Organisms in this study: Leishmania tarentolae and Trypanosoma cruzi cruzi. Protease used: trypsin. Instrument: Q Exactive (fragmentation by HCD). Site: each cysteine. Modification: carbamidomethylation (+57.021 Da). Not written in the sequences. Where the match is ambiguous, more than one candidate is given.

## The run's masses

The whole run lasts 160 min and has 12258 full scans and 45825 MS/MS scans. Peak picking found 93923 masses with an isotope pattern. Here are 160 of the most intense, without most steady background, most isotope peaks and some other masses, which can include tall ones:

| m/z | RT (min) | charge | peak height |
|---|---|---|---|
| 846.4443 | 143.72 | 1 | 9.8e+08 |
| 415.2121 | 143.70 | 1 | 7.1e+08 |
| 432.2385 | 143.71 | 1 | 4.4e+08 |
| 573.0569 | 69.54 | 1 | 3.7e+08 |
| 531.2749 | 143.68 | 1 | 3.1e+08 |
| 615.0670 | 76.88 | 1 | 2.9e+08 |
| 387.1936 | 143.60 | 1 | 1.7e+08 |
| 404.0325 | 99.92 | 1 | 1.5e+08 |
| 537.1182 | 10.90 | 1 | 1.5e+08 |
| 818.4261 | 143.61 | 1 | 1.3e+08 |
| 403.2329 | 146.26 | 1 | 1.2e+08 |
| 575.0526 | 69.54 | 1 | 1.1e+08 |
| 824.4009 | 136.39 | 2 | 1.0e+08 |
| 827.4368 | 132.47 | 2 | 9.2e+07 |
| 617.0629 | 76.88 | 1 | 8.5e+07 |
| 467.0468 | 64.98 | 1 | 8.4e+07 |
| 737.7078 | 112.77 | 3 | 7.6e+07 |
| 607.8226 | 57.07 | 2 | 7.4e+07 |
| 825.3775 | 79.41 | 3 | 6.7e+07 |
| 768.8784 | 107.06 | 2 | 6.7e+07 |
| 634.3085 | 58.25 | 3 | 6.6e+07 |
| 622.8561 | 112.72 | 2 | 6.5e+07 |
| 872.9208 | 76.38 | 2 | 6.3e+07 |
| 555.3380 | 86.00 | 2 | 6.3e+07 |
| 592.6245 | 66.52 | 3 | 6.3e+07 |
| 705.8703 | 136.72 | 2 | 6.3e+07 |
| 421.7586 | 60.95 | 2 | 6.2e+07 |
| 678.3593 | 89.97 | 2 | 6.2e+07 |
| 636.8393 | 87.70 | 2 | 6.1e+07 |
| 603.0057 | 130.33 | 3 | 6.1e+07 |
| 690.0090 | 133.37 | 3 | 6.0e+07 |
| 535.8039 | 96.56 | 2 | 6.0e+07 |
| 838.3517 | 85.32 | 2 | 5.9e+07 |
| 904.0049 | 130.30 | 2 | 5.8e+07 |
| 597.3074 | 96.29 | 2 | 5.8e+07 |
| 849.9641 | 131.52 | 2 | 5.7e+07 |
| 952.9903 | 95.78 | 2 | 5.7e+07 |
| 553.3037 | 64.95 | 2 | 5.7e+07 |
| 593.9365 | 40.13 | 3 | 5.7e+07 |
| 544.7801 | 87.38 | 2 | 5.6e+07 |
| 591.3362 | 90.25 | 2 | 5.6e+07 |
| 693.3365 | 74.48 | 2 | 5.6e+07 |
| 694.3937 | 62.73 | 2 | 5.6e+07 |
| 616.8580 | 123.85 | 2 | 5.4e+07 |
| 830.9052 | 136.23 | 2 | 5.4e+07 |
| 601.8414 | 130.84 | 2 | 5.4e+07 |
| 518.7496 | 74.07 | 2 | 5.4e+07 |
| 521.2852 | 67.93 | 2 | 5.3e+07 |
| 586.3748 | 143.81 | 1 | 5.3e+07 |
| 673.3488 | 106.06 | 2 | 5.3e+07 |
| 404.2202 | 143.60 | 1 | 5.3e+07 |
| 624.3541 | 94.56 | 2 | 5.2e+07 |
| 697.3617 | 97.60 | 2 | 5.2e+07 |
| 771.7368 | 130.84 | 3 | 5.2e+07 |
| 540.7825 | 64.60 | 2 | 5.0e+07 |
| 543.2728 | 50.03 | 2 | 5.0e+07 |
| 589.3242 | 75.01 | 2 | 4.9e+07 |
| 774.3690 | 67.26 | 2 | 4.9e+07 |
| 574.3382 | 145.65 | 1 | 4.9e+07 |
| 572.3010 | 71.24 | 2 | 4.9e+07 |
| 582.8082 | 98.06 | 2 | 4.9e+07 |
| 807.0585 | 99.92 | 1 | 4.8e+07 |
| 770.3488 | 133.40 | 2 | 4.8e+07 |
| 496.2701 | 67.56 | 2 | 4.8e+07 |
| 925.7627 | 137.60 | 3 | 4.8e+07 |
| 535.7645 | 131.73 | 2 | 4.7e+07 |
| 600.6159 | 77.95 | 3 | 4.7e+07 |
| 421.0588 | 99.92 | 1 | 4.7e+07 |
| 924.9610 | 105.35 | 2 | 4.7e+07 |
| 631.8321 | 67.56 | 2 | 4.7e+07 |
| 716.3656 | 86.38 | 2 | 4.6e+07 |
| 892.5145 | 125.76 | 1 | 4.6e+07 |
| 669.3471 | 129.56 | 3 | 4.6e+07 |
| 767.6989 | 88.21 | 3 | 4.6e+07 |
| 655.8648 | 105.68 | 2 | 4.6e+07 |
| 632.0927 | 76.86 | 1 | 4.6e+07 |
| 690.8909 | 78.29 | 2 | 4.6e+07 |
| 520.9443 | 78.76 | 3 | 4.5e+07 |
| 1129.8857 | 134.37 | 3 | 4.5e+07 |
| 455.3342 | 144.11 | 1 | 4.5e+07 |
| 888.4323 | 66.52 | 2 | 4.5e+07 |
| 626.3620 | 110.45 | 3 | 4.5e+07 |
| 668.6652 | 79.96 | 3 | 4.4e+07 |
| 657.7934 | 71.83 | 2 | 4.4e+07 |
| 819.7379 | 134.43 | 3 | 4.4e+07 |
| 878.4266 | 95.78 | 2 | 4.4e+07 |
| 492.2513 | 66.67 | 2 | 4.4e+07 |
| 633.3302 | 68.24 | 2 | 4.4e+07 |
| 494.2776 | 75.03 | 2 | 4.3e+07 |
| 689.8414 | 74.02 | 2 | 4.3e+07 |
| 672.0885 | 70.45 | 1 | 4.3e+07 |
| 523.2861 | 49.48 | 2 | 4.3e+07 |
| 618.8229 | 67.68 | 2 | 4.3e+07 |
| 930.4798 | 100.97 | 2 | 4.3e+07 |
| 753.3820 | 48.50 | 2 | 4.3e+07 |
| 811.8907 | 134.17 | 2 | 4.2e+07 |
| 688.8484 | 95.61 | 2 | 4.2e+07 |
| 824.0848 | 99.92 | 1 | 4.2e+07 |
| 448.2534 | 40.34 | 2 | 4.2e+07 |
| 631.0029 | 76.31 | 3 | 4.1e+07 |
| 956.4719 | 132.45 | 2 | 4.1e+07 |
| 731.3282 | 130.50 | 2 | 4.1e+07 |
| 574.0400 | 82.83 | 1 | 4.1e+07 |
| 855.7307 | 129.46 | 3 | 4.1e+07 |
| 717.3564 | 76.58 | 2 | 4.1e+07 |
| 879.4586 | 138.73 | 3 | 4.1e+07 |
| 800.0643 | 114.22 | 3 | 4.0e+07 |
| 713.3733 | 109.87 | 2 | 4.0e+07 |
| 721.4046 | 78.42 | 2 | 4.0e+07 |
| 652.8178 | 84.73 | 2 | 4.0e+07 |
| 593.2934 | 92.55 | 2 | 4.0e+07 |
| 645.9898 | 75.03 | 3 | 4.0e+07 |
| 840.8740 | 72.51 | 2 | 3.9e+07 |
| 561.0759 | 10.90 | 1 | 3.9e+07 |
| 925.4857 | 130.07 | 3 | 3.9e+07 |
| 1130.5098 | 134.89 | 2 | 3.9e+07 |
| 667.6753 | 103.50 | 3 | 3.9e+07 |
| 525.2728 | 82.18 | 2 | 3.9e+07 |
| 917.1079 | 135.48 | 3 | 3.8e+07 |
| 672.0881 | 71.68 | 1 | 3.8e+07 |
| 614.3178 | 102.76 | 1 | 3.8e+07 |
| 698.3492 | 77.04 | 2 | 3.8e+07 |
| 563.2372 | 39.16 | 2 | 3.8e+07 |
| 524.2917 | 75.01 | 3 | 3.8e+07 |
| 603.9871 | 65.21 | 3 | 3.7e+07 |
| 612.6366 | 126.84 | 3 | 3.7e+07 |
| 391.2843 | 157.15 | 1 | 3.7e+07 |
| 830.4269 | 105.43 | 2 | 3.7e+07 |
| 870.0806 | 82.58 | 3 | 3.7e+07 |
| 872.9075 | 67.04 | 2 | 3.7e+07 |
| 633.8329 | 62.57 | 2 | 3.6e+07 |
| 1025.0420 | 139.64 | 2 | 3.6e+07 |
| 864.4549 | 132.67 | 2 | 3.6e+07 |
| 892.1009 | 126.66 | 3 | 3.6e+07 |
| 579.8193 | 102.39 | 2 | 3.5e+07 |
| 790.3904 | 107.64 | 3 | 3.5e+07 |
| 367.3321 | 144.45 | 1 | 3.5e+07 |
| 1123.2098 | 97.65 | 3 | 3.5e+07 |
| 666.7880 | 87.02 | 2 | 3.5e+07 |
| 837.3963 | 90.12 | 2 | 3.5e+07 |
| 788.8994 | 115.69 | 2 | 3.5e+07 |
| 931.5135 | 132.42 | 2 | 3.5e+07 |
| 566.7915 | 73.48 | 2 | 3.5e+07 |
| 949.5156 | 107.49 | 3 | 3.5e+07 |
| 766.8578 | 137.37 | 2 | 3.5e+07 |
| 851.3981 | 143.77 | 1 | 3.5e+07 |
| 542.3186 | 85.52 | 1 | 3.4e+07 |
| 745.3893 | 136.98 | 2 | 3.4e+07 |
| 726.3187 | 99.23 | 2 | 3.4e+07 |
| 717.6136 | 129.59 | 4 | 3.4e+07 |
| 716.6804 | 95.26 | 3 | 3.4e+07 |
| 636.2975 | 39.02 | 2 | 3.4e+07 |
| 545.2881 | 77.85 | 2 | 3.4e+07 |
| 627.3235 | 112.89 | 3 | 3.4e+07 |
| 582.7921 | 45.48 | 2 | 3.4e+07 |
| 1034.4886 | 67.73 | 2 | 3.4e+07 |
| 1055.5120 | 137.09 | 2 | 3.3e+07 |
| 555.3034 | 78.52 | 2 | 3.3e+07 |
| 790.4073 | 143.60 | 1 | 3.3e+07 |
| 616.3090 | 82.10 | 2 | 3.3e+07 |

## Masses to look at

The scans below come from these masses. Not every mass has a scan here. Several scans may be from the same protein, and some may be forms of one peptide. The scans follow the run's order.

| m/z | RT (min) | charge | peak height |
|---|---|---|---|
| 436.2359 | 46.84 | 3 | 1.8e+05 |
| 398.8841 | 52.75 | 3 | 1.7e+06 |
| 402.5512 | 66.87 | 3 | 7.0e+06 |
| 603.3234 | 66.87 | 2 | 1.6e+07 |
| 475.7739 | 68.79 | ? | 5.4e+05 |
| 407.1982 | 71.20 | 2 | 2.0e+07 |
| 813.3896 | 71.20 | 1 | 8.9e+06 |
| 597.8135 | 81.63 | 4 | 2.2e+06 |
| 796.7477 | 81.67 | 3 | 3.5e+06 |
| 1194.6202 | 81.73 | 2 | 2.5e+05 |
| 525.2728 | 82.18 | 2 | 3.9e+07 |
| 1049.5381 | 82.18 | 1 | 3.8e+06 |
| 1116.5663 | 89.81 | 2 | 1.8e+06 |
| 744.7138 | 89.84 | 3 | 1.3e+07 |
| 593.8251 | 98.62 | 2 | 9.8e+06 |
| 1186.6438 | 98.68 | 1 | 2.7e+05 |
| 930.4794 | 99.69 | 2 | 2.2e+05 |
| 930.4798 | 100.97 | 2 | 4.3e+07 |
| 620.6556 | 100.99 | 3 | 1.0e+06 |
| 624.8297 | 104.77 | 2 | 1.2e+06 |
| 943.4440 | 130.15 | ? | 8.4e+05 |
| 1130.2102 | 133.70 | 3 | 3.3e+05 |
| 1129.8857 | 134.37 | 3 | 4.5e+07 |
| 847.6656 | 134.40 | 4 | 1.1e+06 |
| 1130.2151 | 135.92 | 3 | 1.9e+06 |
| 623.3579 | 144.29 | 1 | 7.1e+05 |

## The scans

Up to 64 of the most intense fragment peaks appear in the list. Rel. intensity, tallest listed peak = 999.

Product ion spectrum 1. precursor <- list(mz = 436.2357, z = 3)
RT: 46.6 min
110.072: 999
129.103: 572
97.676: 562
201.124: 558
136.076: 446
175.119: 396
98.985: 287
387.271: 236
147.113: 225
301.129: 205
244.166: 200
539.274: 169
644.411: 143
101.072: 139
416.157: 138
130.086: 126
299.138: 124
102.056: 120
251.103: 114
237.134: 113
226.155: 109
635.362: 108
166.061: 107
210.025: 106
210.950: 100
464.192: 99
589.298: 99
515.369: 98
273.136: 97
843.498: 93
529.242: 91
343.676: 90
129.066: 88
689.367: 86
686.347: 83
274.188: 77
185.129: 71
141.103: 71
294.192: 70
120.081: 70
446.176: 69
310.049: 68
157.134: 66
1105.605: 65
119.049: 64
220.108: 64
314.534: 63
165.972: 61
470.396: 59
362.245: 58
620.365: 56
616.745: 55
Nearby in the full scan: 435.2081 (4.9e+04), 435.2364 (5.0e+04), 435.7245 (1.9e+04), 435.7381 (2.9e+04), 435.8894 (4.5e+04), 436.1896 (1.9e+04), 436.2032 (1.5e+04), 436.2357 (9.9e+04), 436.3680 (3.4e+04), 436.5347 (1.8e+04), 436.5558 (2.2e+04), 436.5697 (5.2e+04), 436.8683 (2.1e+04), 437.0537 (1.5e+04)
Marked peaks: y1 +R = 175.119, y2 +V = 274.188, y3 +L = 387.271, y4 +K = 515.369, y5 +E = 644.411, y7 +AQ = 843.498, b2 +HY = 301.129, b3 +Y = 464.192, b3-H2O = 446.176, a2 = 273.136, immonium Q = 101.072, immonium E = 102.056, immonium H = 110.072, immonium Y = 136.076
Best candidate: HYYAQEKLVR
Certainty: 99%
Source protein: Uncharacterized protein (LtaPh_2108900, A0A640KGJ5)

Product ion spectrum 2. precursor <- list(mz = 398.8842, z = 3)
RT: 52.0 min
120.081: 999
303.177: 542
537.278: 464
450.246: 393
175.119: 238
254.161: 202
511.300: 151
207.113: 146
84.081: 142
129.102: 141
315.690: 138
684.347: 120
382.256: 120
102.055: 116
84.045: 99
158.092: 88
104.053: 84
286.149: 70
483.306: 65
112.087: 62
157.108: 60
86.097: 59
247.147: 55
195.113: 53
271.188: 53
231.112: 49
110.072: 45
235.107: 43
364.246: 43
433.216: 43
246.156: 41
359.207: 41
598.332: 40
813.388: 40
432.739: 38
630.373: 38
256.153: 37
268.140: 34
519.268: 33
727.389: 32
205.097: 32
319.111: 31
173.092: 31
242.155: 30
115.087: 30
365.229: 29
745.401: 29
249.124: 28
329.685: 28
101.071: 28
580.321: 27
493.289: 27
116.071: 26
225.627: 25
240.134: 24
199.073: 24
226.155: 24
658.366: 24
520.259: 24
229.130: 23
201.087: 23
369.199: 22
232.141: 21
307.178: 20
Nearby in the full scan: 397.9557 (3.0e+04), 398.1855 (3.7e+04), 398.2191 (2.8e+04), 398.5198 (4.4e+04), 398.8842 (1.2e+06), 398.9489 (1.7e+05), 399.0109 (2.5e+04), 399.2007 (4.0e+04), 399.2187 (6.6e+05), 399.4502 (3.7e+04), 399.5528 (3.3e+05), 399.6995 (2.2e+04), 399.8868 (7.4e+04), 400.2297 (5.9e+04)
Marked peaks: y1 +R = 175.119, y2 +A = 246.156, y3 +G = 303.177, y4 +F = 450.246, y4++ = 225.627, y5 +S = 537.278, y6 +F = 684.347, y7 +E = 813.388, b2 +RP = 254.161, b3 +K = 382.256, b4 +E = 511.300, b4++ = 256.153, b5 +F = 658.366, b5++ = 329.685, b6 +S = 745.401, y1-H2O = 157.108, y1-NH3 = 158.092, y2-NH3 = 229.130, y3-NH3 = 286.149, y4-NH3 = 433.216, y5-H2O = 519.268, b3-H2O = 364.246, b3-NH3 = 365.229, b4-H2O = 493.289, b4-H2O++ = 247.147, b6-H2O = 727.389, a4 = 483.306, a5 = 630.373, int(FG) = 205.097, int(FS-CO) = 207.113, int(PK) = 226.155, int(FS) = 235.107, immonium E-H2O = 84.045, immonium K-NH3 = 84.081, immonium E = 102.055, immonium R-NH3 = 112.087, immonium F = 120.081
Best candidate: RPKEFSFGAR
Certainty: 99%
Source protein: Uncharacterized protein (LtaPh_2108900, A0A640KGJ5)

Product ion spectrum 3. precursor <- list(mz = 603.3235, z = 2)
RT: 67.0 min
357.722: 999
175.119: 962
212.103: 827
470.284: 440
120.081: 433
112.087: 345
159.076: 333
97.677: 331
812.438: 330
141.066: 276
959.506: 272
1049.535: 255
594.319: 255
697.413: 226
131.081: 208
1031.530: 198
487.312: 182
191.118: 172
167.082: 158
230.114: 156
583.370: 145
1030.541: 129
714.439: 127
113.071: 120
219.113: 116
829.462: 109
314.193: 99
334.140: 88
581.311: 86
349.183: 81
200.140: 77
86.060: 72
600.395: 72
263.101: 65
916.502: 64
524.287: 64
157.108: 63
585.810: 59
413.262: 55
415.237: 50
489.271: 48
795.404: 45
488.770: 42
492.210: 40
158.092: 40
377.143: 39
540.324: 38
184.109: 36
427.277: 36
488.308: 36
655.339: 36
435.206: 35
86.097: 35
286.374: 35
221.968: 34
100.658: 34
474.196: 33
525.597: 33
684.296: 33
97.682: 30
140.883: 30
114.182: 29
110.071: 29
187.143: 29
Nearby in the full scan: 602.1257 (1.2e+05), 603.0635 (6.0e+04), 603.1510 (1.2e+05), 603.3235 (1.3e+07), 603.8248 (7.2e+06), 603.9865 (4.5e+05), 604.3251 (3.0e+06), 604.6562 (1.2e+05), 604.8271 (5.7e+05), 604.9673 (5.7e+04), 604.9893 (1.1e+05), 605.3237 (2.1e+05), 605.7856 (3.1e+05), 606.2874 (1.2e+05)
Marked peaks: y1 +R = 175.119, y4 +GVR = 487.312, y5 +L = 600.395, y6 +N = 714.439, y6++ = 357.722, y7 +D = 829.462, y7++ = 415.237, y8++ +F = 488.770, y9++ +A = 524.287, b2 +GT = 159.076, b3 +A = 230.114, b5 +FD = 492.210, b10 = 1031.530, y1-H2O = 157.108, y1-NH3 = 158.092, y2-NH3 = 314.193, y3-NH3 = 413.262, y4-NH3 = 470.284, y5-NH3 = 583.370, y6-NH3 = 697.413, y7-NH3 = 812.438, y8-NH3 = 959.506, y9-NH3 = 1030.541, b2-H2O = 141.066, b3-H2O = 212.103, b5-H2O = 474.196, a2 = 131.081, p-H2O++ = 594.319, int(AF-CO) = 191.118, int(AF) = 219.113, int(FD) = 263.101, int(AFD) = 334.140, int(FDN) = 377.143, immonium L/I = 86.097, immonium R-NH3 = 112.087, immonium F = 120.081, y8++ iso1 = 489.271
Best candidate: GTAFDNLGVRR
Certainty: 99%
Source protein: Uncharacterized protein (LtaPh_2108900, A0A640KGJ5)

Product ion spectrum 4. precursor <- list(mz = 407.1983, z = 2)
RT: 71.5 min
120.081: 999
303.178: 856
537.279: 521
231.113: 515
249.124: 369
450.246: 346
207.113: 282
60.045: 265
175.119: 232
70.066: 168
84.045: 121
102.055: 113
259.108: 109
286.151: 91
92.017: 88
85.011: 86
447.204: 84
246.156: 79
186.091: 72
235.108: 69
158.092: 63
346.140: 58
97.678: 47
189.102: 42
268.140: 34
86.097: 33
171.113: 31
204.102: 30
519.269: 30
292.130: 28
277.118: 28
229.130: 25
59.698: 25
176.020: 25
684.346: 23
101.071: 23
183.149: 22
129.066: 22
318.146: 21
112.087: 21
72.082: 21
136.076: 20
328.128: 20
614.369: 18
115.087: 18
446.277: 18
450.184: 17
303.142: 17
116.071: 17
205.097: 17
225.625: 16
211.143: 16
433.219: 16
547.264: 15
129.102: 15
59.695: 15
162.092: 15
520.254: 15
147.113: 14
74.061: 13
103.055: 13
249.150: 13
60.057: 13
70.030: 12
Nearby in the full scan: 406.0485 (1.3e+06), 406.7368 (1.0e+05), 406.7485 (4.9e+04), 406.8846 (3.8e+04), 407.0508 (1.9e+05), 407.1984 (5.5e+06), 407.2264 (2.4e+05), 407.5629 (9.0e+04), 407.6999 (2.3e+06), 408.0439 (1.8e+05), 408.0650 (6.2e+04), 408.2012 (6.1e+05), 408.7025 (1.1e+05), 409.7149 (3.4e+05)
Against scan 2, this peptide measures about 381.25 Da lighter. Recurring here: that scan's y1, y2, y3, y4, y4++, y5 and y6. Moved by the same mass: scan 2's b5 to 277.118 (b2 here).
Marked peaks: y1 +R = 175.119, y2 +A = 246.156, y3 +G = 303.178, y4 +F = 450.246, y4++ = 225.625, y5 +S = 537.279, y6 +F = 684.346, b2 +EF = 277.118, y1-NH3 = 158.092, y2-NH3 = 229.130, y3-NH3 = 286.151, y4-NH3 = 433.219, y5-H2O = 519.269, y5-NH3 = 520.254, b2-H2O = 259.108, b3-H2O = 346.140, a1 = 102.055, a2 = 249.124, int(GA-CO) = 101.071, int(GA) = 129.066, int(FG) = 205.097, int(FS-CO) = 207.113, int(FS) = 235.108, int(SFG) = 292.130, immonium S = 60.045, immonium E-H2O = 84.045, immonium R-NH3 = 112.087, immonium F = 120.081
Best candidate: EFSFGAR
Certainty: 99%
Source protein: Uncharacterized protein (LtaPh_2108900, A0A640KGJ5)

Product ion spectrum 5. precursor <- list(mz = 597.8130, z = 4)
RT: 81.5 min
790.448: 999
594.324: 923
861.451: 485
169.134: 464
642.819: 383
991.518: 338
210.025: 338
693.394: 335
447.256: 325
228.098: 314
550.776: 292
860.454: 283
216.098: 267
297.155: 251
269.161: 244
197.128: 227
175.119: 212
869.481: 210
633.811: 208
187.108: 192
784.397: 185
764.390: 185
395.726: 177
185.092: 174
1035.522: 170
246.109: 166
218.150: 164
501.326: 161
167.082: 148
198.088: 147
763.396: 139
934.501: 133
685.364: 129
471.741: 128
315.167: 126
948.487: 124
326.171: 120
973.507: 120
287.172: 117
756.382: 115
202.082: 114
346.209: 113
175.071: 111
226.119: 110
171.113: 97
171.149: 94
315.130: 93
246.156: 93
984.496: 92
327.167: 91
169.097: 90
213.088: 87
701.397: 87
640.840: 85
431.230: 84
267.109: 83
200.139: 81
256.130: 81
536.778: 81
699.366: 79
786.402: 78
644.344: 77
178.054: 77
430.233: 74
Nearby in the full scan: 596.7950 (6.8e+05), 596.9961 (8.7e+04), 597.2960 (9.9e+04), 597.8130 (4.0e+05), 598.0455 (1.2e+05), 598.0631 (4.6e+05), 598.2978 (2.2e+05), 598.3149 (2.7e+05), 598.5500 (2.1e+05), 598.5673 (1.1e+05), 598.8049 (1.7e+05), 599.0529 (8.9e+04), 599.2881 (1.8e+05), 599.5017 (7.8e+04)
Marked peaks: y2 +AK = 218.150, y3 +Q = 346.209, y4 +T = 447.256, y5 +F = 594.324, y6 +V = 693.394, y7 +P = 790.448, y7++ = 395.726, y9 +GS = 934.501, y10 +G = 991.518, b8++ = 471.741, b10++ +SA = 550.776, b12++ +PS = 642.819, b13++ +L = 699.366, b15++ +GG = 756.382, y2-H2O = 200.139, y4-NH3 = 430.233, y8-NH3 = 860.454, y10-H2O = 973.507, b12-H2O++ = 633.811, int(PS-H2O) = 167.082, int(AP) = 169.097, int(PV-CO) = 169.134, int(LG) = 171.113, int(PS) = 185.092, int(PV) = 197.128, int(GGS) = 202.082, int(SAP) = 256.130, int(SLGG) = 315.167, int(SPVF) = 431.230, int(PVFTQA) = 644.344
Best candidate: RSERGQIDSAPSLGGSPVFTQAK
Certainty: 99%
Source protein: Uncharacterized protein (LtaPh_2108900, A0A640KGJ5)

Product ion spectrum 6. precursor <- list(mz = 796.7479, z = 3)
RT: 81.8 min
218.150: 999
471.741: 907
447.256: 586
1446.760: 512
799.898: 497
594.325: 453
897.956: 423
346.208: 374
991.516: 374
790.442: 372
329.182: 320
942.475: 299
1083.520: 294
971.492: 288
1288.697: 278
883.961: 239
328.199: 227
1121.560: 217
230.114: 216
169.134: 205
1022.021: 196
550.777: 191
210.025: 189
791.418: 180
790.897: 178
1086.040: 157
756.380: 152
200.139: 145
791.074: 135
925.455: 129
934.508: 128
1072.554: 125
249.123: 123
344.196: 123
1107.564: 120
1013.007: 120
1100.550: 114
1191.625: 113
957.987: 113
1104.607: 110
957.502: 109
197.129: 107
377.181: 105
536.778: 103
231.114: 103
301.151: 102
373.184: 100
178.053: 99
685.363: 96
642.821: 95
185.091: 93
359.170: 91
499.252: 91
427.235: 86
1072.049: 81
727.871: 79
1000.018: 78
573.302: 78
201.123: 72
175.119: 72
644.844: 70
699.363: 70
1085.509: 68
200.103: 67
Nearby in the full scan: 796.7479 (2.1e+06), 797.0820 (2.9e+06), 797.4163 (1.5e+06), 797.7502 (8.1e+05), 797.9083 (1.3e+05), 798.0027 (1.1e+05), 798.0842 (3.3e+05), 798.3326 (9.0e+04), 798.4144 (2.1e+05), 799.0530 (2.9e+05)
Same neutral mass as scan 5, in a different charge state and at about the same time. The peaks in common include that scan's b15++, y2, y3, y4, y5, y7, y9 and y10.
Marked peaks: y2 +AK = 218.150, y3 +Q = 346.208, y4 +T = 447.256, y5 +F = 594.325, y7 +PV = 790.442, y9 +GS = 934.508, y10 +G = 991.516, y11 +L = 1104.607, y12 +S = 1191.625, y13 +P = 1288.697, y13++ = 644.844, y15 +SA = 1446.760, b3 +RSE = 373.184, b8 = 942.475, b8++ = 471.741, b10 +SA = 1100.550, b10++ = 550.777, b12++ +PS = 642.821, b13++ +L = 699.363, b14++ +G = 727.871, b15++ +G = 756.380, b16++ +S = 799.898, b18++ +PV = 897.956, b19++ +F = 971.492, b20++ +T = 1022.021, b21++ +Q = 1086.040, b22++ +A = 1121.560, y2-H2O = 200.139, y2-NH3 = 201.123, y3-H2O = 328.199, y3-NH3 = 329.182, y20-NH3++ = 1000.018, y22-H2O++ = 1107.564, b8-NH3 = 925.455, b10-NH3 = 1083.520, b16-H2O++ = 790.897, b20-H2O++ = 1013.007, a10 = 1072.554, p-NH3+++ = 791.074, int(PV-CO) = 169.134, int(PS) = 185.091, int(PV) = 197.129, int(QA) = 200.103, int(TQ) = 230.114, int(FT-H2O) = 231.114, int(FT) = 249.123, int(TQA) = 301.151, int(PVF) = 344.196, int(FTQ-H2O) = 359.170, int(FTQ) = 377.181, int(PSLGGS) = 499.252, int(PVFTQ) = 573.302
Best candidate: RSERGQIDSAPSLGGSPVFTQAK
Certainty: 99%
Source protein: Uncharacterized protein (LtaPh_2108900, A0A640KGJ5)

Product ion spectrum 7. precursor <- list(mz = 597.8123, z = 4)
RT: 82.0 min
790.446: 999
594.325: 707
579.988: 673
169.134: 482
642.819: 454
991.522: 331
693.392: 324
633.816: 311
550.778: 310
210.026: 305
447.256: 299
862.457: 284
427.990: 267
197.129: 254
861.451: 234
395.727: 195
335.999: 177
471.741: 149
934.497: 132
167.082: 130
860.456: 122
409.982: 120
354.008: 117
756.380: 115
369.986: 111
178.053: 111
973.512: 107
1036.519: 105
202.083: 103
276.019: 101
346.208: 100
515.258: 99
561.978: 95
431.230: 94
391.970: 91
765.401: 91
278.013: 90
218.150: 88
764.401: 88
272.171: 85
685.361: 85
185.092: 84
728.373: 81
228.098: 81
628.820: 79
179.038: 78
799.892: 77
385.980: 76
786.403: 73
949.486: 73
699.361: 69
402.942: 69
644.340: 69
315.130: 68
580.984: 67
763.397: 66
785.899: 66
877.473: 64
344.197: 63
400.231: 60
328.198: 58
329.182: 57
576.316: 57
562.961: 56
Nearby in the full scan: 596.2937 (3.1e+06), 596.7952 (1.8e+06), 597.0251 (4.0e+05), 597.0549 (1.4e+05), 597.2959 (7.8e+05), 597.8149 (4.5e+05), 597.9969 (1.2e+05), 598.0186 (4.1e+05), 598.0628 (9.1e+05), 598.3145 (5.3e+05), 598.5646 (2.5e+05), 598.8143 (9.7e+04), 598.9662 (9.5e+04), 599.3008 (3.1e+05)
The same neutral mass as scan 6, at another charge and at about the same time. Recurring here: scan 6's b16++, y2, y3, y4, y5, y7, y9 and y10.
Marked peaks: y2 +AK = 218.150, y3 +Q = 346.208, y4 +T = 447.256, y5 +F = 594.325, y6 +V = 693.392, y7 +P = 790.446, y7++ = 395.727, y8 +S = 877.473, y9 +G = 934.497, y10 +G = 991.522, b8++ = 471.741, b9++ +S = 515.258, b10++ +A = 550.778, b12++ +PS = 642.819, b13++ +L = 699.361, b15++ +GG = 756.380, b16++ +S = 799.892, y3-H2O = 328.198, y3-NH3 = 329.182, y5-H2O = 576.316, y8-NH3 = 860.456, y10-H2O = 973.512, b12-H2O++ = 633.816, int(PS-H2O) = 167.082, int(PV-CO) = 169.134, int(PS) = 185.092, int(PV) = 197.129, int(GGS) = 202.083, int(PVF) = 344.197, int(SPVF) = 431.230, int(PVFTQA) = 644.340
Best candidate: RSERGQIDSAPSLGGSPVFTQAK
Certainty: 99%
Source protein: Uncharacterized protein (LtaPh_2108900, A0A640KGJ5)

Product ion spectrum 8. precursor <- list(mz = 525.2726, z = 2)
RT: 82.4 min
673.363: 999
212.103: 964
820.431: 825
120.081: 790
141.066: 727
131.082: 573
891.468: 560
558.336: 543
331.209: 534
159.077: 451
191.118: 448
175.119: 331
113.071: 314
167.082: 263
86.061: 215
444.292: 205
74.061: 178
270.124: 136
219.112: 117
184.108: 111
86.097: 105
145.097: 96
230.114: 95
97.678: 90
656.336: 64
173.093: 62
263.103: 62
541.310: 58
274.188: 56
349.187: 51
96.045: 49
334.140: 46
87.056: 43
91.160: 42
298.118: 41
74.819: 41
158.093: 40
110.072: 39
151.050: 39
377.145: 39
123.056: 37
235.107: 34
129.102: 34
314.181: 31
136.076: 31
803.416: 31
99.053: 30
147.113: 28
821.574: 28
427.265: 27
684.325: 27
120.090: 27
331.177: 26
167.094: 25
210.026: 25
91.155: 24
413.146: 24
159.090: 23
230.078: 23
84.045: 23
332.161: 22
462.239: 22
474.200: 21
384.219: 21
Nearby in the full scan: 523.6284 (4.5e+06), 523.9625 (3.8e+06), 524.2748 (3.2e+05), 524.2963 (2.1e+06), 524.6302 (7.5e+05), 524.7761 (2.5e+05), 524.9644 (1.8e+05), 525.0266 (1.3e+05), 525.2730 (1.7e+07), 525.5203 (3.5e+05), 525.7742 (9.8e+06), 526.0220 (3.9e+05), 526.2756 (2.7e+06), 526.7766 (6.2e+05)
Relative to scan 3, the neutral mass is about 156.10 Da lighter. The peaks in common include that scan's b2, b3 and y1. Shifted by that mass: scan 3's y4 to 331.209 (y3 here), y5 to 444.292 (y4 here), y6 to 558.336 (y5 here), y7 to 673.363 (y6 here).
Marked peaks: y1 +R = 175.119, y2 +V = 274.188, y3 +G = 331.209, y4 +L = 444.292, y5 +N = 558.336, y6 +D = 673.363, y7 +F = 820.431, y8 +A = 891.468, b2 +GT = 159.077, b3 +A = 230.114, y1-NH3 = 158.093, y3-NH3 = 314.181, y4-NH3 = 427.265, y5-NH3 = 541.310, y6-NH3 = 656.336, b2-H2O = 141.066, b3-H2O = 212.103, b5-H2O = 474.200, a2 = 131.082, int(TA-CO) = 145.097, int(TA) = 173.093, int(AF-CO) = 191.118, int(AF) = 219.112, int(DN) = 230.078, int(FD-CO) = 235.107, int(FD) = 263.103, int(AFD) = 334.140, int(FDN) = 377.145, immonium T = 74.061, immonium L/I = 86.097, immonium N = 87.056, immonium F = 120.081
Best candidate: GTAFDNLGVR
Certainty: 99%
Source protein: Uncharacterized protein (LtaPh_2108900, A0A640KGJ5)

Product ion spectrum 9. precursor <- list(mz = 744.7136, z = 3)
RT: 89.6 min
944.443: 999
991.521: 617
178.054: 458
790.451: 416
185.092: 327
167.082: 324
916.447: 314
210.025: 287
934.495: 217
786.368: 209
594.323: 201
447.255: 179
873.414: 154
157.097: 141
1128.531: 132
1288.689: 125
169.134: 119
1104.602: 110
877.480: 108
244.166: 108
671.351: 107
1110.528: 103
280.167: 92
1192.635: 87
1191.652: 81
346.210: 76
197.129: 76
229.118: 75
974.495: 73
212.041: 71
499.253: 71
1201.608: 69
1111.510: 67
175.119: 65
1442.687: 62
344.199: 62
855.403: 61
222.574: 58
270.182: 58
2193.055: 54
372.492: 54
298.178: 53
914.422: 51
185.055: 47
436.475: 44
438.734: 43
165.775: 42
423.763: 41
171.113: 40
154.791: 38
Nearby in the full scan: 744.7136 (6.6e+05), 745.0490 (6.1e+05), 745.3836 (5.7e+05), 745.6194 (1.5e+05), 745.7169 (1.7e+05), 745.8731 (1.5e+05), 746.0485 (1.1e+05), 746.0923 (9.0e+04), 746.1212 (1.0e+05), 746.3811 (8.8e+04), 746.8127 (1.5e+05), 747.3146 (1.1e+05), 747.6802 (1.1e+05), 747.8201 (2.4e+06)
Compared with scan 7, the neutral mass is about 156.10 Da lighter. The peaks in common include that scan's y3, y4, y5, y7, y8, y9 and y10.
Marked peaks: y3 +QAK = 346.210, y4 +T = 447.255, y5 +F = 594.323, y7 +PV = 790.451, y8 +S = 877.480, y9 +G = 934.495, y10 +G = 991.521, y11 +L = 1104.602, y12 +S = 1191.652, y13 +P = 1288.689, b6 = 671.351, b7 +D = 786.368, b8 +S = 873.414, b9 +A = 944.443, b11 +PS = 1128.531, b15 = 1442.687, y10-NH3 = 974.495, b8-H2O = 855.403, b11-H2O = 1110.528, b11-NH3 = 1111.510, a9 = 916.447, int(PS-CO) = 157.097, int(PS-H2O) = 167.082, int(PV-CO) = 169.134, int(LG) = 171.113, int(PS) = 185.092, int(PV) = 197.129, int(ID) = 229.118, int(PSL-H2O) = 280.167, int(PSL) = 298.178, int(PVF) = 344.199, int(PSLGGS) = 499.253
Best candidate: SERGQIDSAPSLGGSPVFTQAK
Certainty: 99%
Source protein: Uncharacterized protein (LtaPh_2108900, A0A640KGJ5)

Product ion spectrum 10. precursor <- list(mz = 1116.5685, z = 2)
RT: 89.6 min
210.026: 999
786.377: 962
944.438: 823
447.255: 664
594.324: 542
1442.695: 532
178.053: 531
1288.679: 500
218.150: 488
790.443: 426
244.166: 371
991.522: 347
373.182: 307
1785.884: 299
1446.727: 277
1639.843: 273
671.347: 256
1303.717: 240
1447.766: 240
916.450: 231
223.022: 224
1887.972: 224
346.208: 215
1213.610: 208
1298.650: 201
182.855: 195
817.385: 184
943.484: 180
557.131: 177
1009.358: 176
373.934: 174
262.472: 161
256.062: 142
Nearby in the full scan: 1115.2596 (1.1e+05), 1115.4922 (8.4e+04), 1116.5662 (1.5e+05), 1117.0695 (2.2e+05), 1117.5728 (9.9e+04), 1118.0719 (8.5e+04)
The same neutral mass as scan 9, at another charge and at about the same time. Shared peaks include scan 9's b9, b15, y3, y4, y5, y7, y10 and y13.
Marked peaks: y2 +AK = 218.150, y3 +Q = 346.208, y4 +T = 447.255, y5 +F = 594.324, y7 +PV = 790.443, y10 +GGS = 991.522, y13 +PSL = 1288.679, b3 +SER = 373.182, b6 +GQI = 671.347, b7 +D = 786.377, b9 +SA = 944.438, b13 = 1298.650, b15 +GS = 1442.695, b18 +PVF = 1785.884, a9 = 916.450
Best candidate: SERGQIDSAPSLGGSPVFTQAK
Certainty: 99%
Source protein: Uncharacterized protein (LtaPh_2108900, A0A640KGJ5)

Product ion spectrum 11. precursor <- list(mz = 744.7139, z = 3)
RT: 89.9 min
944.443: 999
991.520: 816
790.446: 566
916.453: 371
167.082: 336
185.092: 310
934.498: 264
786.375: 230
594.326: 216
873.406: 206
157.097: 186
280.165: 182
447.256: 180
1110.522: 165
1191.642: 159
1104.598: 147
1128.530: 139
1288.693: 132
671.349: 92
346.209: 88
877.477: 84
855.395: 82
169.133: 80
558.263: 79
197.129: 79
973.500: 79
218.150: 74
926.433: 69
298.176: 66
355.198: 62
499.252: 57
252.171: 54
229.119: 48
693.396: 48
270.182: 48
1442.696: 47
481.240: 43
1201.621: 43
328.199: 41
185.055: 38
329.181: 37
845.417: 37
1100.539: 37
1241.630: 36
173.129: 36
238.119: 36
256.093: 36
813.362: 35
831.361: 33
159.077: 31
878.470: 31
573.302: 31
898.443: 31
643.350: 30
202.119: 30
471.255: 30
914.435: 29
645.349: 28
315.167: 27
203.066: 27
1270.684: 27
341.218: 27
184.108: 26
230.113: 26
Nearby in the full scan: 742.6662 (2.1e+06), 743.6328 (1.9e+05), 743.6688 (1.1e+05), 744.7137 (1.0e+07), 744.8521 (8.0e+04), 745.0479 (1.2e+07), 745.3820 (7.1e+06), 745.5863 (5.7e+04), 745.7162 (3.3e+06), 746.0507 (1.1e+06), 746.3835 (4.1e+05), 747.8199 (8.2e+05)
Same precursor as scan 9 and at about the same time. Shared peaks include scan 9's y5, y7, y8, y9, y10, y11, y12 and y13.
Marked peaks: y2 +AK = 218.150, y3 +Q = 346.209, y4 +T = 447.256, y5 +F = 594.326, y6 +V = 693.396, y7 +P = 790.446, y8 +S = 877.477, y9 +G = 934.498, y10 +G = 991.520, y11 +L = 1104.598, y12 +S = 1191.642, y13 +P = 1288.693, b5 = 558.263, b6 +I = 671.349, b7 +D = 786.375, b8 +S = 873.406, b9 +A = 944.443, b11 +PS = 1128.530, b15 = 1442.696, y3-H2O = 328.199, y3-NH3 = 329.181, y13-H2O = 1270.684, b8-H2O = 855.395, b9-H2O = 926.433, b11-H2O = 1110.522, a6 = 643.350, a8 = 845.417, a9 = 916.453, a11 = 1100.539, int(PS-CO) = 157.097, int(SA) = 159.077, int(PS-H2O) = 167.082, int(PV-CO) = 169.133, int(DS-H2O) = 185.055, int(PS) = 185.092, int(PV) = 197.129, int(TQ-CO) = 202.119, int(DS) = 203.066, int(ID) = 229.119, int(TQ) = 230.113, int(PSL-H2O) = 280.165, int(PSL) = 298.176, int(SLGG) = 315.167, int(PSLG) = 355.198, int(PSLGGS) = 499.252, int(PVFTQ) = 573.302
Best candidate: SERGQIDSAPSLGGSPVFTQAK
Certainty: 99%
Source protein: Uncharacterized protein (LtaPh_2108900, A0A640KGJ5)

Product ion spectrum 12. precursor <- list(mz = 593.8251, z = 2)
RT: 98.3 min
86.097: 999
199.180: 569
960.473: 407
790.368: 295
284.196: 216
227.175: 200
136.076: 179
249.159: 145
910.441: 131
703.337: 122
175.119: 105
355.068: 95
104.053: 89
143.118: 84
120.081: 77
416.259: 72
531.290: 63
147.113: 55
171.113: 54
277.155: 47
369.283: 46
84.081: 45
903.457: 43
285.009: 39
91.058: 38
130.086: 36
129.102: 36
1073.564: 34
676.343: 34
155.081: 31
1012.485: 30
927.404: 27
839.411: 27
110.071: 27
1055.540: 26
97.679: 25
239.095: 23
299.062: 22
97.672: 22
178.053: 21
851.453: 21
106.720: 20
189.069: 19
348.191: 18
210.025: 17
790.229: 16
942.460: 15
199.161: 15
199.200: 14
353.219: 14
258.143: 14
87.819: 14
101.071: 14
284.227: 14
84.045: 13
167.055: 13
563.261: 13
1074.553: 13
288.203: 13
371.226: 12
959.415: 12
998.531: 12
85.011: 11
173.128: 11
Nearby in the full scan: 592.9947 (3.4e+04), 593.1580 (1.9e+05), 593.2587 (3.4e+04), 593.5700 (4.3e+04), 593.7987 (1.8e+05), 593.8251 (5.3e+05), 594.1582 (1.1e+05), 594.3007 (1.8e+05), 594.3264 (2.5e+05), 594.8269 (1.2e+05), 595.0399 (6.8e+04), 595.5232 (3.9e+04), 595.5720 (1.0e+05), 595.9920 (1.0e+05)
Marked peaks: y1 +R = 175.119, y2 +L = 288.203, y3 +Q = 416.259, y4 +D = 531.290, y6 +GD = 703.337, y7 +S = 790.368, y8 +L = 903.457, y9 +G = 960.473, y10 +L = 1073.564, b2 +LL = 227.175, b3 +G = 284.196, y9-H2O = 942.460, y10-H2O = 1055.540, a2 = 199.180, int(LG-CO) = 143.118, int(LG) = 171.113, int(GLS) = 258.143, int(LGLS) = 371.226, immonium Q-NH3 = 84.045, immonium L/I = 86.097, immonium Q = 101.071
Best candidate: LLGLSGDDQLR
Certainty: 99%
Source protein: Uncharacterized protein (LtaPh_2108900, A0A640KGJ5)
Likely co-fragmented peptide: YIAYLQMER, charge 2, m/z 593.80; its peaks: b2 = 277.155, b3 = 348.191, y4 = 563.261, y5 = 676.343, y6 = 839.411, y7 = 910.441, b8 = 1012.485

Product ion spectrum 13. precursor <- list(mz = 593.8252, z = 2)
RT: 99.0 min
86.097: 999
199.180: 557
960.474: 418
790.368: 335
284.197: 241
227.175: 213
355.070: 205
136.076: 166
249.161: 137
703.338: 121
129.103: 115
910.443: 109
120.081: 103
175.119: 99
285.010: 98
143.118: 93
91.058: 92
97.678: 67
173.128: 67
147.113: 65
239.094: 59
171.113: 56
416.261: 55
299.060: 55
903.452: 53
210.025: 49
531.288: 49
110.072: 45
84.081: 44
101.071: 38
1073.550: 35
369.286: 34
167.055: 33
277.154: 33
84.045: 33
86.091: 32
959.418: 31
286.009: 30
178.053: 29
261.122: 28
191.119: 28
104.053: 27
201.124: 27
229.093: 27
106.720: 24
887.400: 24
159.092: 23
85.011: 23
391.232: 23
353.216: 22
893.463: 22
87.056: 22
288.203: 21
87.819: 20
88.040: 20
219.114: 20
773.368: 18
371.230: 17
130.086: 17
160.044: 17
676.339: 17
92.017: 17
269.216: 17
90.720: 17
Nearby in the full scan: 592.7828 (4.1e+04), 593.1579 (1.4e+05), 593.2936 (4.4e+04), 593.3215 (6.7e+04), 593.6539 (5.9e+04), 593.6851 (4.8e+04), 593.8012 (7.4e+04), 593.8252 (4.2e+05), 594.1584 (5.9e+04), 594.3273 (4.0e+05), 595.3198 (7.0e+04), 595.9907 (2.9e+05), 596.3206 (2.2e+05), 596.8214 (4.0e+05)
Same precursor as scan 12. The peaks in common include scan 12's y2, y3, y4, y6, y7, y8, y9 and y10.
Marked peaks: y1 +R = 175.119, y2 +L = 288.203, y3 +Q = 416.261, y4 +D = 531.288, y6 +GD = 703.338, y7 +S = 790.368, y8 +L = 903.452, y9 +G = 960.474, y10 +L = 1073.550, b2 +LL = 227.175, b3 +G = 284.197, a2 = 199.180, int(LG-CO) = 143.118, int(LG) = 171.113, int(LS-CO) = 173.128, int(LS) = 201.124, int(LGLS) = 371.230, immonium Q-NH3 = 84.045, immonium L/I = 86.097, immonium D = 88.040, immonium Q = 101.071
Best candidate: LLGLSGDDQLR
Certainty: 99%
Source protein: Uncharacterized protein (LtaPh_2108900, A0A640KGJ5)

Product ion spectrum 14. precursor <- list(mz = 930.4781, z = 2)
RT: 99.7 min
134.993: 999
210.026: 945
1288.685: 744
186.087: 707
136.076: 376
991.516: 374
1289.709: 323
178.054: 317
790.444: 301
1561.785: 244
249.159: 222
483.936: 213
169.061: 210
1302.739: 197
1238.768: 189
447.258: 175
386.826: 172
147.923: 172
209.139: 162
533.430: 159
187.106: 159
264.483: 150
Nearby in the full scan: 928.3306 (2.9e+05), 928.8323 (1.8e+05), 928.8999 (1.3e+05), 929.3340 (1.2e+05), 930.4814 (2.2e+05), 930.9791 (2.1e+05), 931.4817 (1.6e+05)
Compared with scan 9, this peptide measures about 372.18 Da lighter. Shared peaks include scan 9's y4, y7, y10 and y13.
Marked peaks: y4 = 447.258, y7 +PVF = 790.444, y10 +GGS = 991.516, y13 +PSL = 1288.685, y16 +DSA = 1561.785, b2 +GQ = 186.087, b2-NH3 = 169.061
Best candidate: GQIDSAPSLGGSPVFTQAK
Certainty: 90%
Source protein: Uncharacterized protein (LtaPh_2108900, A0A640KGJ5)

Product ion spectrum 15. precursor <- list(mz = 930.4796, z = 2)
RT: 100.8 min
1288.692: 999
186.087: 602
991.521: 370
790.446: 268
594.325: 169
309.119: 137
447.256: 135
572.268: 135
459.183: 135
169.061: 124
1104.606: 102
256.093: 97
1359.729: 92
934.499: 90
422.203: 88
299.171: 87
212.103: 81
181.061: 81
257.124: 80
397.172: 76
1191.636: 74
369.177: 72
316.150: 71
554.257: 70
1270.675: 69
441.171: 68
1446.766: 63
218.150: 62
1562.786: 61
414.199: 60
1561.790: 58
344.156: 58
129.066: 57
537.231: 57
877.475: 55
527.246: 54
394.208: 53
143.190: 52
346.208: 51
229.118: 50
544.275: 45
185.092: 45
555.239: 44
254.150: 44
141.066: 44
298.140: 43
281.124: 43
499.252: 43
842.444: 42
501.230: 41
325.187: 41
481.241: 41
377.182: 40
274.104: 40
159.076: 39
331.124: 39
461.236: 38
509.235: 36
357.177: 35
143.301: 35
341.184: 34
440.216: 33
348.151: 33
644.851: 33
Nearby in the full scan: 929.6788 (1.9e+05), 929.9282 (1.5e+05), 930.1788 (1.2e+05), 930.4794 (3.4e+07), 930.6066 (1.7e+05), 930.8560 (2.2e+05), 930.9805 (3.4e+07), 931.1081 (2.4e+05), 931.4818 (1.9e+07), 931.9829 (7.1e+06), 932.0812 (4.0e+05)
Same precursor as scan 14. The peaks in common include that scan's b2, y4, y7, y10, y13 and y16.
Marked peaks: y2 +AK = 218.150, y3 +Q = 346.208, y4 +T = 447.256, y5 +F = 594.325, y7 +PV = 790.446, y8 +S = 877.475, y9 +G = 934.499, y10 +G = 991.521, y11 +L = 1104.606, y12 +S = 1191.636, y13 +P = 1288.692, y13++ = 644.851, y14 +A = 1359.729, y15 +S = 1446.766, y16 +D = 1561.790, b2 +GQ = 186.087, b3 +I = 299.171, b4 +D = 414.199, b5 +S = 501.230, b6 +A = 572.268, y13-H2O = 1270.675, b2-NH3 = 169.061, b4-NH3 = 397.172, b6-H2O = 554.257, b6-NH3 = 555.239, a6 = 544.275, int(SA-H2O) = 141.066, int(SA) = 159.076, int(PS) = 185.092, int(ID) = 229.118, int(DSA-H2O) = 256.093, int(DSA) = 274.104, int(IDS-H2O) = 298.140, int(IDS) = 316.150, int(GSPV) = 341.184, int(QID) = 357.177, int(FTQ) = 377.182, int(PSLGGS) = 499.252, y16 iso1 = 1562.786
Best candidate: GQIDSAPSLGGSPVFTQAK
Certainty: 99%
Source protein: Uncharacterized protein (LtaPh_2108900, A0A640KGJ5)

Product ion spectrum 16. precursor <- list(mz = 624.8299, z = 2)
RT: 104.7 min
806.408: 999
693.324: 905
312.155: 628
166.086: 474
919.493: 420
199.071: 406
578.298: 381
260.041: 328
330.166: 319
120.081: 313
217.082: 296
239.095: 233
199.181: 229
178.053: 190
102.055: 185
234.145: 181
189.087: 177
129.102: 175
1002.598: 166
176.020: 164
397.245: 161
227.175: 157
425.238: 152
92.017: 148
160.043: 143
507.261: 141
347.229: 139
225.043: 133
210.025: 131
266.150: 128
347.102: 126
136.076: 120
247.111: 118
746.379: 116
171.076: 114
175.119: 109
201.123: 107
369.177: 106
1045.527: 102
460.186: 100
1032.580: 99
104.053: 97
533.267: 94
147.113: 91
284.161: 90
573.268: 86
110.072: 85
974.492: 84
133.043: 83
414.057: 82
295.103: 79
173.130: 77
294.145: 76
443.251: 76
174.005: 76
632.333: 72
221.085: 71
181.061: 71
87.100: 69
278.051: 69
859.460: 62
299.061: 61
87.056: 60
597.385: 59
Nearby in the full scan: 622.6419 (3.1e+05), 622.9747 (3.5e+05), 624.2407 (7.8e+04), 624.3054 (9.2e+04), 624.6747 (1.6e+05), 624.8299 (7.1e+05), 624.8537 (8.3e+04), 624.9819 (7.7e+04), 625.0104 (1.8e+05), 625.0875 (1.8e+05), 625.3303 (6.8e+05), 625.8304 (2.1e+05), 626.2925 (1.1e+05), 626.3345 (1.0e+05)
Marked peaks: y1 +K = 147.113, y2 +S = 234.145, y3 +L = 347.229, y4 +C = 507.261, y5 +A = 578.298, y6 +D = 693.324, y7 +L = 806.408, y8 +L = 919.493, y9 +L = 1032.580, b2 +ES = 217.082, b3 +L = 330.166, b4 +L = 443.251, y1-H2O = 129.102, b2-H2O = 199.071, b3-H2O = 312.155, b4-H2O = 425.238, a1 = 102.055, a2 = 189.087, int(SL-CO) = 173.130, int(LL-CO) = 199.181, int(SL) = 201.123, int(LL) = 227.175, int(DAC) = 347.102, int(LDAC) = 460.186, immonium C(cam) = 133.043
Best candidate: ESLLLDACLSK
Certainty: 99%
Source protein: Uncharacterized protein (LtaPh_2108900, A0A640KGJ5)

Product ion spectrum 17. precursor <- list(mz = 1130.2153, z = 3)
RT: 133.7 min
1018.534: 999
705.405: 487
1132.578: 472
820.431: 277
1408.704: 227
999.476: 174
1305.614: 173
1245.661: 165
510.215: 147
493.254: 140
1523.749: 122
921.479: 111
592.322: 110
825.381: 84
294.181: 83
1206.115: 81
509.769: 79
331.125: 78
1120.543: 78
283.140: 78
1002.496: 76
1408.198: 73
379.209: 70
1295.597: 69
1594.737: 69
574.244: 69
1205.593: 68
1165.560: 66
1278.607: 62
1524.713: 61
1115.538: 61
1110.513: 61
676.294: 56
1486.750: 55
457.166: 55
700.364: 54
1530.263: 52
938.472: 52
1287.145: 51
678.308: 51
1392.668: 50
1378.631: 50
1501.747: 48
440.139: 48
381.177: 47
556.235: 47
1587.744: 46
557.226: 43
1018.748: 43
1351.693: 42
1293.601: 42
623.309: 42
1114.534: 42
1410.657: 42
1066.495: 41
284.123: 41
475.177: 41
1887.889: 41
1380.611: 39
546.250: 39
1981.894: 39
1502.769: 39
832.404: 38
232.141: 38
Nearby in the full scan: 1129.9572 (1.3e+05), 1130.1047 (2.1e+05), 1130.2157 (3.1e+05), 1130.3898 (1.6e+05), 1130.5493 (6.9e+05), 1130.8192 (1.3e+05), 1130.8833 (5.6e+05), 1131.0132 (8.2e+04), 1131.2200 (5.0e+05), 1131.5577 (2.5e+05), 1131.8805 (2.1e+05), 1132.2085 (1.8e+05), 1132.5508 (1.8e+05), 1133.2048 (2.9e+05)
Marked peaks: y2 +GR = 232.141, y3 +F = 379.209, y4 +N = 493.254, y5 +V = 592.322, y6 +L = 705.405, y7 +N[+0.9840] = 820.431, y8 +T = 921.479, y9 +P = 1018.534, y9++ = 509.769, y10 +N = 1132.578, y11 +L = 1245.661, y12 +Y = 1408.704, y13 +D = 1523.749, y16 +NSY = 1887.889, y19++ +RPV = 1120.543, y21++ +GL = 1205.593, y22++ +Y = 1287.145, y24++ +NQ = 1408.198, b3 +TND = 331.125, b5 +SG = 475.177, b6 +V = 574.244, b12 = 1305.614, b14 +PV = 1501.747, y10-NH3 = 1115.538, b5-H2O = 457.166, b6-H2O = 556.235, b6-NH3 = 557.226, a6 = 546.250, int(PVNSYD) = 676.294
Best candidate: TNDSGVNQYGLRPVNSYDYLNPTN[+0.9840]LVNFGR
Certainty: 99%
Source protein: Uncharacterized protein (LtaPh_2108900, A0A640KGJ5)

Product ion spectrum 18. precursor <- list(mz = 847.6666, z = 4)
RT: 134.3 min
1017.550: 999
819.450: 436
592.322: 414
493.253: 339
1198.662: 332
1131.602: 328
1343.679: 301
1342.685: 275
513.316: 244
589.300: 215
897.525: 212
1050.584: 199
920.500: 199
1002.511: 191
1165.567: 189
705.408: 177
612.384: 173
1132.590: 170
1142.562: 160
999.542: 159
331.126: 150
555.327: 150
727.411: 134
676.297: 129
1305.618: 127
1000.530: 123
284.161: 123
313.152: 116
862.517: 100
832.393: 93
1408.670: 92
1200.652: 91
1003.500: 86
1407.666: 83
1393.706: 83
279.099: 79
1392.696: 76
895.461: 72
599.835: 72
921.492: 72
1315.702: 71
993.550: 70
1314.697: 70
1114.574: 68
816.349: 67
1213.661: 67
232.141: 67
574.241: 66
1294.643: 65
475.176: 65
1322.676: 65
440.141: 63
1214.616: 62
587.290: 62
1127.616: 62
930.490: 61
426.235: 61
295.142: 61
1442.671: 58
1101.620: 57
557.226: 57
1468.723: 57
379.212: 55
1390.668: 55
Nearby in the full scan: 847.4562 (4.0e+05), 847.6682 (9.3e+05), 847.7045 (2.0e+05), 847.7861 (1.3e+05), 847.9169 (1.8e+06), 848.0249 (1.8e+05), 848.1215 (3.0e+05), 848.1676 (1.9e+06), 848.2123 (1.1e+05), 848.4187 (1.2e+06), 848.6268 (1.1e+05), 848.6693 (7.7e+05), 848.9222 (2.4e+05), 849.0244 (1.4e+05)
Relative to scan 17, this peptide measures about 0.99 Da lighter. The peaks in common include scan 17's b5, b6, b12, y2, y3, y4, y5 and y6. Shifted by that mass: scan 17's y7 to 819.450, y8 to 920.500, y9 to 1017.550, y10 to 1131.602.
Marked peaks: y2 +GR = 232.141, y3 +F = 379.212, y4 +N = 493.253, y5 +V = 592.322, y6 +L = 705.408, y7 +N = 819.450, y8 +T = 920.500, y9 +P = 1017.550, y10 +N = 1131.602, b3 +TND = 331.126, b5 +SG = 475.176, b6 +V = 574.241, b8 +NQ = 816.349, b12 = 1305.618, y9-H2O = 999.542, y9-NH3 = 1000.530, y10-NH3 = 1114.574, b6-NH3 = 557.226, int(YD) = 279.099, int(NPT-H2O) = 295.142, int(NPT) = 313.152, int(LNPT) = 426.235, int(PVNSYD) = 676.297
Best candidate: TNDSGVNQYGLRPVNSYDYLNPTNLVNFGR
Certainty: 90%
Source protein: Uncharacterized protein (LtaPh_2108900, A0A640KGJ5)
Likely co-fragmented peptide: RPSLTPPLMGYEPGFGLDVPQLR, charge 3, m/z 847.45; its peaks: y4 = 513.316, b5 = 555.327, y5 = 612.384, y6 = 727.411, b8 = 862.517, b10 = 1050.584, y11 = 1198.662, b12 = 1342.685

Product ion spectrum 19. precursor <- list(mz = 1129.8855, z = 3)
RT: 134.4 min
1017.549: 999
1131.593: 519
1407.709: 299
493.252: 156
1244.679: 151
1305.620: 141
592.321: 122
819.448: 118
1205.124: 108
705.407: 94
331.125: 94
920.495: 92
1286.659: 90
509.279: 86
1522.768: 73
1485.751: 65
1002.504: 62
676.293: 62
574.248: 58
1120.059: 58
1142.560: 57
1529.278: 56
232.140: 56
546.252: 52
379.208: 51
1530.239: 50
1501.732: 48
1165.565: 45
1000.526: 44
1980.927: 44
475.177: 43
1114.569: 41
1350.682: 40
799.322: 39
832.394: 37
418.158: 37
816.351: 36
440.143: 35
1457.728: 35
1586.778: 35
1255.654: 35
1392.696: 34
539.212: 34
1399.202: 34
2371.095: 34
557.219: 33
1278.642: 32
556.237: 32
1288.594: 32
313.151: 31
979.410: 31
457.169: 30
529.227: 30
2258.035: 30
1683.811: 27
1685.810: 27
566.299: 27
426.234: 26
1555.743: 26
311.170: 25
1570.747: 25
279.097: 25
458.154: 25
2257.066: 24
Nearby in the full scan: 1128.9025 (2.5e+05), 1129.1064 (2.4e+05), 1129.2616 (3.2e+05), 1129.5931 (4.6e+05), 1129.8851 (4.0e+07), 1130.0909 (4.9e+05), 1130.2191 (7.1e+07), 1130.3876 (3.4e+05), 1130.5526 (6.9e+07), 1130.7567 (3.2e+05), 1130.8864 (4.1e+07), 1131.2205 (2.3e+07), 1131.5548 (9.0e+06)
The same neutral mass as scan 18, in a different charge state and at about the same time. Recurring here: scan 18's y3, y4, y5, y6, y7, y8, y9 and y10.
Marked peaks: y2 +GR = 232.140, y3 +F = 379.208, y4 +N = 493.252, y5 +V = 592.321, y6 +L = 705.407, y7 +N = 819.448, y8 +T = 920.495, y9 +P = 1017.549, y9++ = 509.279, y10 +N = 1131.593, y10++ = 566.299, y11 +L = 1244.679, y13 +DY = 1522.768, y19++ = 1120.059, y21++ +GL = 1205.124, y22++ +Y = 1286.659, y23++ +Q = 1350.682, y24++ +N = 1407.709, y26++ +GV = 1485.751, y27++ +S = 1529.278, y28++ +D = 1586.778, b3 +TND = 331.125, b4 +S = 418.158, b5 +G = 475.177, b6 +V = 574.248, b8 +NQ = 816.351, b9 +Y = 979.410, b12 +GLR = 1305.620, b14 +PV = 1501.732, b18 = 1980.927, b20 +YL = 2257.066, b21 +N = 2371.095, y9-NH3 = 1000.526, y10-NH3 = 1114.569, y24-NH3++ = 1399.202, b5-H2O = 457.169, b5-NH3 = 458.154, b6-H2O = 556.237, b6-NH3 = 557.219, b8-NH3 = 799.322, b12-NH3 = 1288.594, a6 = 546.252, int(YD) = 279.097, int(PVN) = 311.170, int(NPT) = 313.151, int(LNPT) = 426.234, int(PVNSYD) = 676.293
Best candidate: TNDSGVNQYGLRPVNSYDYLNPTNLVNFGR
Certainty: 99%
Source protein: Uncharacterized protein (LtaPh_2108900, A0A640KGJ5)

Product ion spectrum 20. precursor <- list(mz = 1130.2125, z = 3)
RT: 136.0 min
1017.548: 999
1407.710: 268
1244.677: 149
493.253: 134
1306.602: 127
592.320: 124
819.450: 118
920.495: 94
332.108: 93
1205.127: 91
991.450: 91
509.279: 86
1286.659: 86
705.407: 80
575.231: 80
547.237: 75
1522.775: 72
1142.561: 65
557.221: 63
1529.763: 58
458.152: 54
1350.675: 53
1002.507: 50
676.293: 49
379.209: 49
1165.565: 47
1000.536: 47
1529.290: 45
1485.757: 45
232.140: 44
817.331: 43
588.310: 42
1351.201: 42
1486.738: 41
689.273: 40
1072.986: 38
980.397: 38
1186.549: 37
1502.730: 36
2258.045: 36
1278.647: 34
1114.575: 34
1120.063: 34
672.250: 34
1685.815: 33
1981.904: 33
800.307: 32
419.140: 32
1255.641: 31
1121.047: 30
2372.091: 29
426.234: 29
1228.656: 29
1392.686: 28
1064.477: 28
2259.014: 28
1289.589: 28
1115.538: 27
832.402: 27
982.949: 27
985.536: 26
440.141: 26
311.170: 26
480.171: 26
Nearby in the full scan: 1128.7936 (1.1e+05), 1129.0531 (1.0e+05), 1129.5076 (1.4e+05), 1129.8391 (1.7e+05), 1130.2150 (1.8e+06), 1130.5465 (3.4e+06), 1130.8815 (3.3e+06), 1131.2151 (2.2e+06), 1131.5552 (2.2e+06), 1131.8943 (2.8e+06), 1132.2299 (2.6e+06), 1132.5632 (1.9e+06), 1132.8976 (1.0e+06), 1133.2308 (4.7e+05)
Same precursor as scan 17, but 2 min later. A modification may sit on another residue here, which would move the fragments between the two sites. Shared peaks include scan 17's y2, y3, y4, y5 and y6.
Marked peaks: y2 +GR = 232.140, y3 +F = 379.209, y4 +N = 493.253, y5 +V = 592.320, y6 +L = 705.407, y7 +N = 819.450, y8 +T = 920.495, y9 +P = 1017.548, y9++ = 509.279, y11 +LN = 1244.677, y13 +DY = 1522.775, y14 +Y = 1685.815, y19++ = 1120.063, y21++ +GL = 1205.127, y22++ +Y = 1286.659, y23++ +Q = 1350.675, y26++ +GVN = 1485.757, y27++ +S = 1529.290, b3 +TN[+0.9840]D = 332.108, b4 +S = 419.140, b6 +GV = 575.231, b7 +N = 689.273, b8 +Q = 817.331, b9 +Y = 980.397, b12 +GLR = 1306.602, b14 +PV = 1502.730, b18 = 1981.904, b18++ = 991.450, b19++ +Y = 1072.986, b20 +L = 2258.045, b21 +N = 2372.091, b21++ = 1186.549, y9-NH3 = 1000.536, y10-NH3 = 1114.575, b5-H2O = 458.152, b6-H2O = 557.221, b7-NH3 = 672.250, b8-NH3 = 800.307, b12-NH3 = 1289.589, b18-NH3++ = 982.949, b19-NH3++ = 1064.477, a6 = 547.237, int(PVN) = 311.170, int(LNPT) = 426.234, int(NSYD) = 480.171, int(PVNSYD) = 676.293
Best candidate: TN[+0.9840]DSGVNQYGLRPVNSYDYLNPTNLVNFGR
Certainty: 95%
Source protein: Uncharacterized protein (LtaPh_2108900, A0A640KGJ5)

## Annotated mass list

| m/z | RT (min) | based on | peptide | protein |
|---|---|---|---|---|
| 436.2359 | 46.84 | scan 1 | HYYAQEKLVR | Uncharacterized protein (A0A640KGJ5) |
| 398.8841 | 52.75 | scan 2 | RPKEFSFGAR | Uncharacterized protein (A0A640KGJ5) |
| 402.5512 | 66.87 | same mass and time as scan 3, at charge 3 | GTAFDNLGVRR | Uncharacterized protein (A0A640KGJ5) |
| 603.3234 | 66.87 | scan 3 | GTAFDNLGVRR | Uncharacterized protein (A0A640KGJ5) |
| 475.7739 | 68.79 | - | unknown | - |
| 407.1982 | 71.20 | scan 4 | EFSFGAR | Uncharacterized protein (A0A640KGJ5) |
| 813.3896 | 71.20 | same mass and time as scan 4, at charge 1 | EFSFGAR | Uncharacterized protein (A0A640KGJ5) |
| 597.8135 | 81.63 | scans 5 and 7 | RSERGQIDSAPSLGGSPVFTQAK | Uncharacterized protein (A0A640KGJ5) |
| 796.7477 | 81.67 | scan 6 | RSERGQIDSAPSLGGSPVFTQAK | Uncharacterized protein (A0A640KGJ5) |
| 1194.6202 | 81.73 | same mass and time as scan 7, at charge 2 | RSERGQIDSAPSLGGSPVFTQAK | Uncharacterized protein (A0A640KGJ5) |
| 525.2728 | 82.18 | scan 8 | GTAFDNLGVR | Uncharacterized protein (A0A640KGJ5) |
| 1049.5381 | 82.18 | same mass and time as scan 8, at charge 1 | GTAFDNLGVR | Uncharacterized protein (A0A640KGJ5) |
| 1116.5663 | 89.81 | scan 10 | SERGQIDSAPSLGGSPVFTQAK | Uncharacterized protein (A0A640KGJ5) |
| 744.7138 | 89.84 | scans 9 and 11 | SERGQIDSAPSLGGSPVFTQAK | Uncharacterized protein (A0A640KGJ5) |
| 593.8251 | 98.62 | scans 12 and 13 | LLGLSGDDQLR | Uncharacterized protein (A0A640KGJ5) |
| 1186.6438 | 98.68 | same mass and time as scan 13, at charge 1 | LLGLSGDDQLR | Uncharacterized protein (A0A640KGJ5) |
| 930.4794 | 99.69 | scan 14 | GQIDSAPSLGGSPVFTQAK | Uncharacterized protein (A0A640KGJ5) |
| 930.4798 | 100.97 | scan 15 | GQIDSAPSLGGSPVFTQAK | Uncharacterized protein (A0A640KGJ5) |
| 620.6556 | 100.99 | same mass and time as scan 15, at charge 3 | GQIDSAPSLGGSPVFTQAK | Uncharacterized protein (A0A640KGJ5) |
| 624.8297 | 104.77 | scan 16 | ESLLLDACLSK | Uncharacterized protein (A0A640KGJ5) |
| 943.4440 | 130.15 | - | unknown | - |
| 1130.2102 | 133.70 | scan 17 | TNDSGVNQYGLRPVNSYDYLNPTN[+0.9840]LVNFGR | Uncharacterized protein (A0A640KGJ5) |
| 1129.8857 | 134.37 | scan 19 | TNDSGVNQYGLRPVNSYDYLNPTNLVNFGR | Uncharacterized protein (A0A640KGJ5) |
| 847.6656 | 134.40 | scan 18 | TNDSGVNQYGLRPVNSYDYLNPTNLVNFGR | Uncharacterized protein (A0A640KGJ5) |
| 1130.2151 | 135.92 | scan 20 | TN[+0.9840]DSGVNQYGLRPVNSYDYLNPTNLVNFGR | Uncharacterized protein (A0A640KGJ5) |
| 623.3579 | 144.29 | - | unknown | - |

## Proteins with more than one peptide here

- Scans 1, 2, 3, 4, 5, 6, 7, 8, 9, 10, 11, 12, 13, 14, 15, 16, 17, 18, 19 and 20: 11 peptides of Uncharacterized protein (LtaPh_2108900, A0A640KGJ5). These scans cover residues 21-94, 117-127, 167-176 and 188-197 of its 214 residues.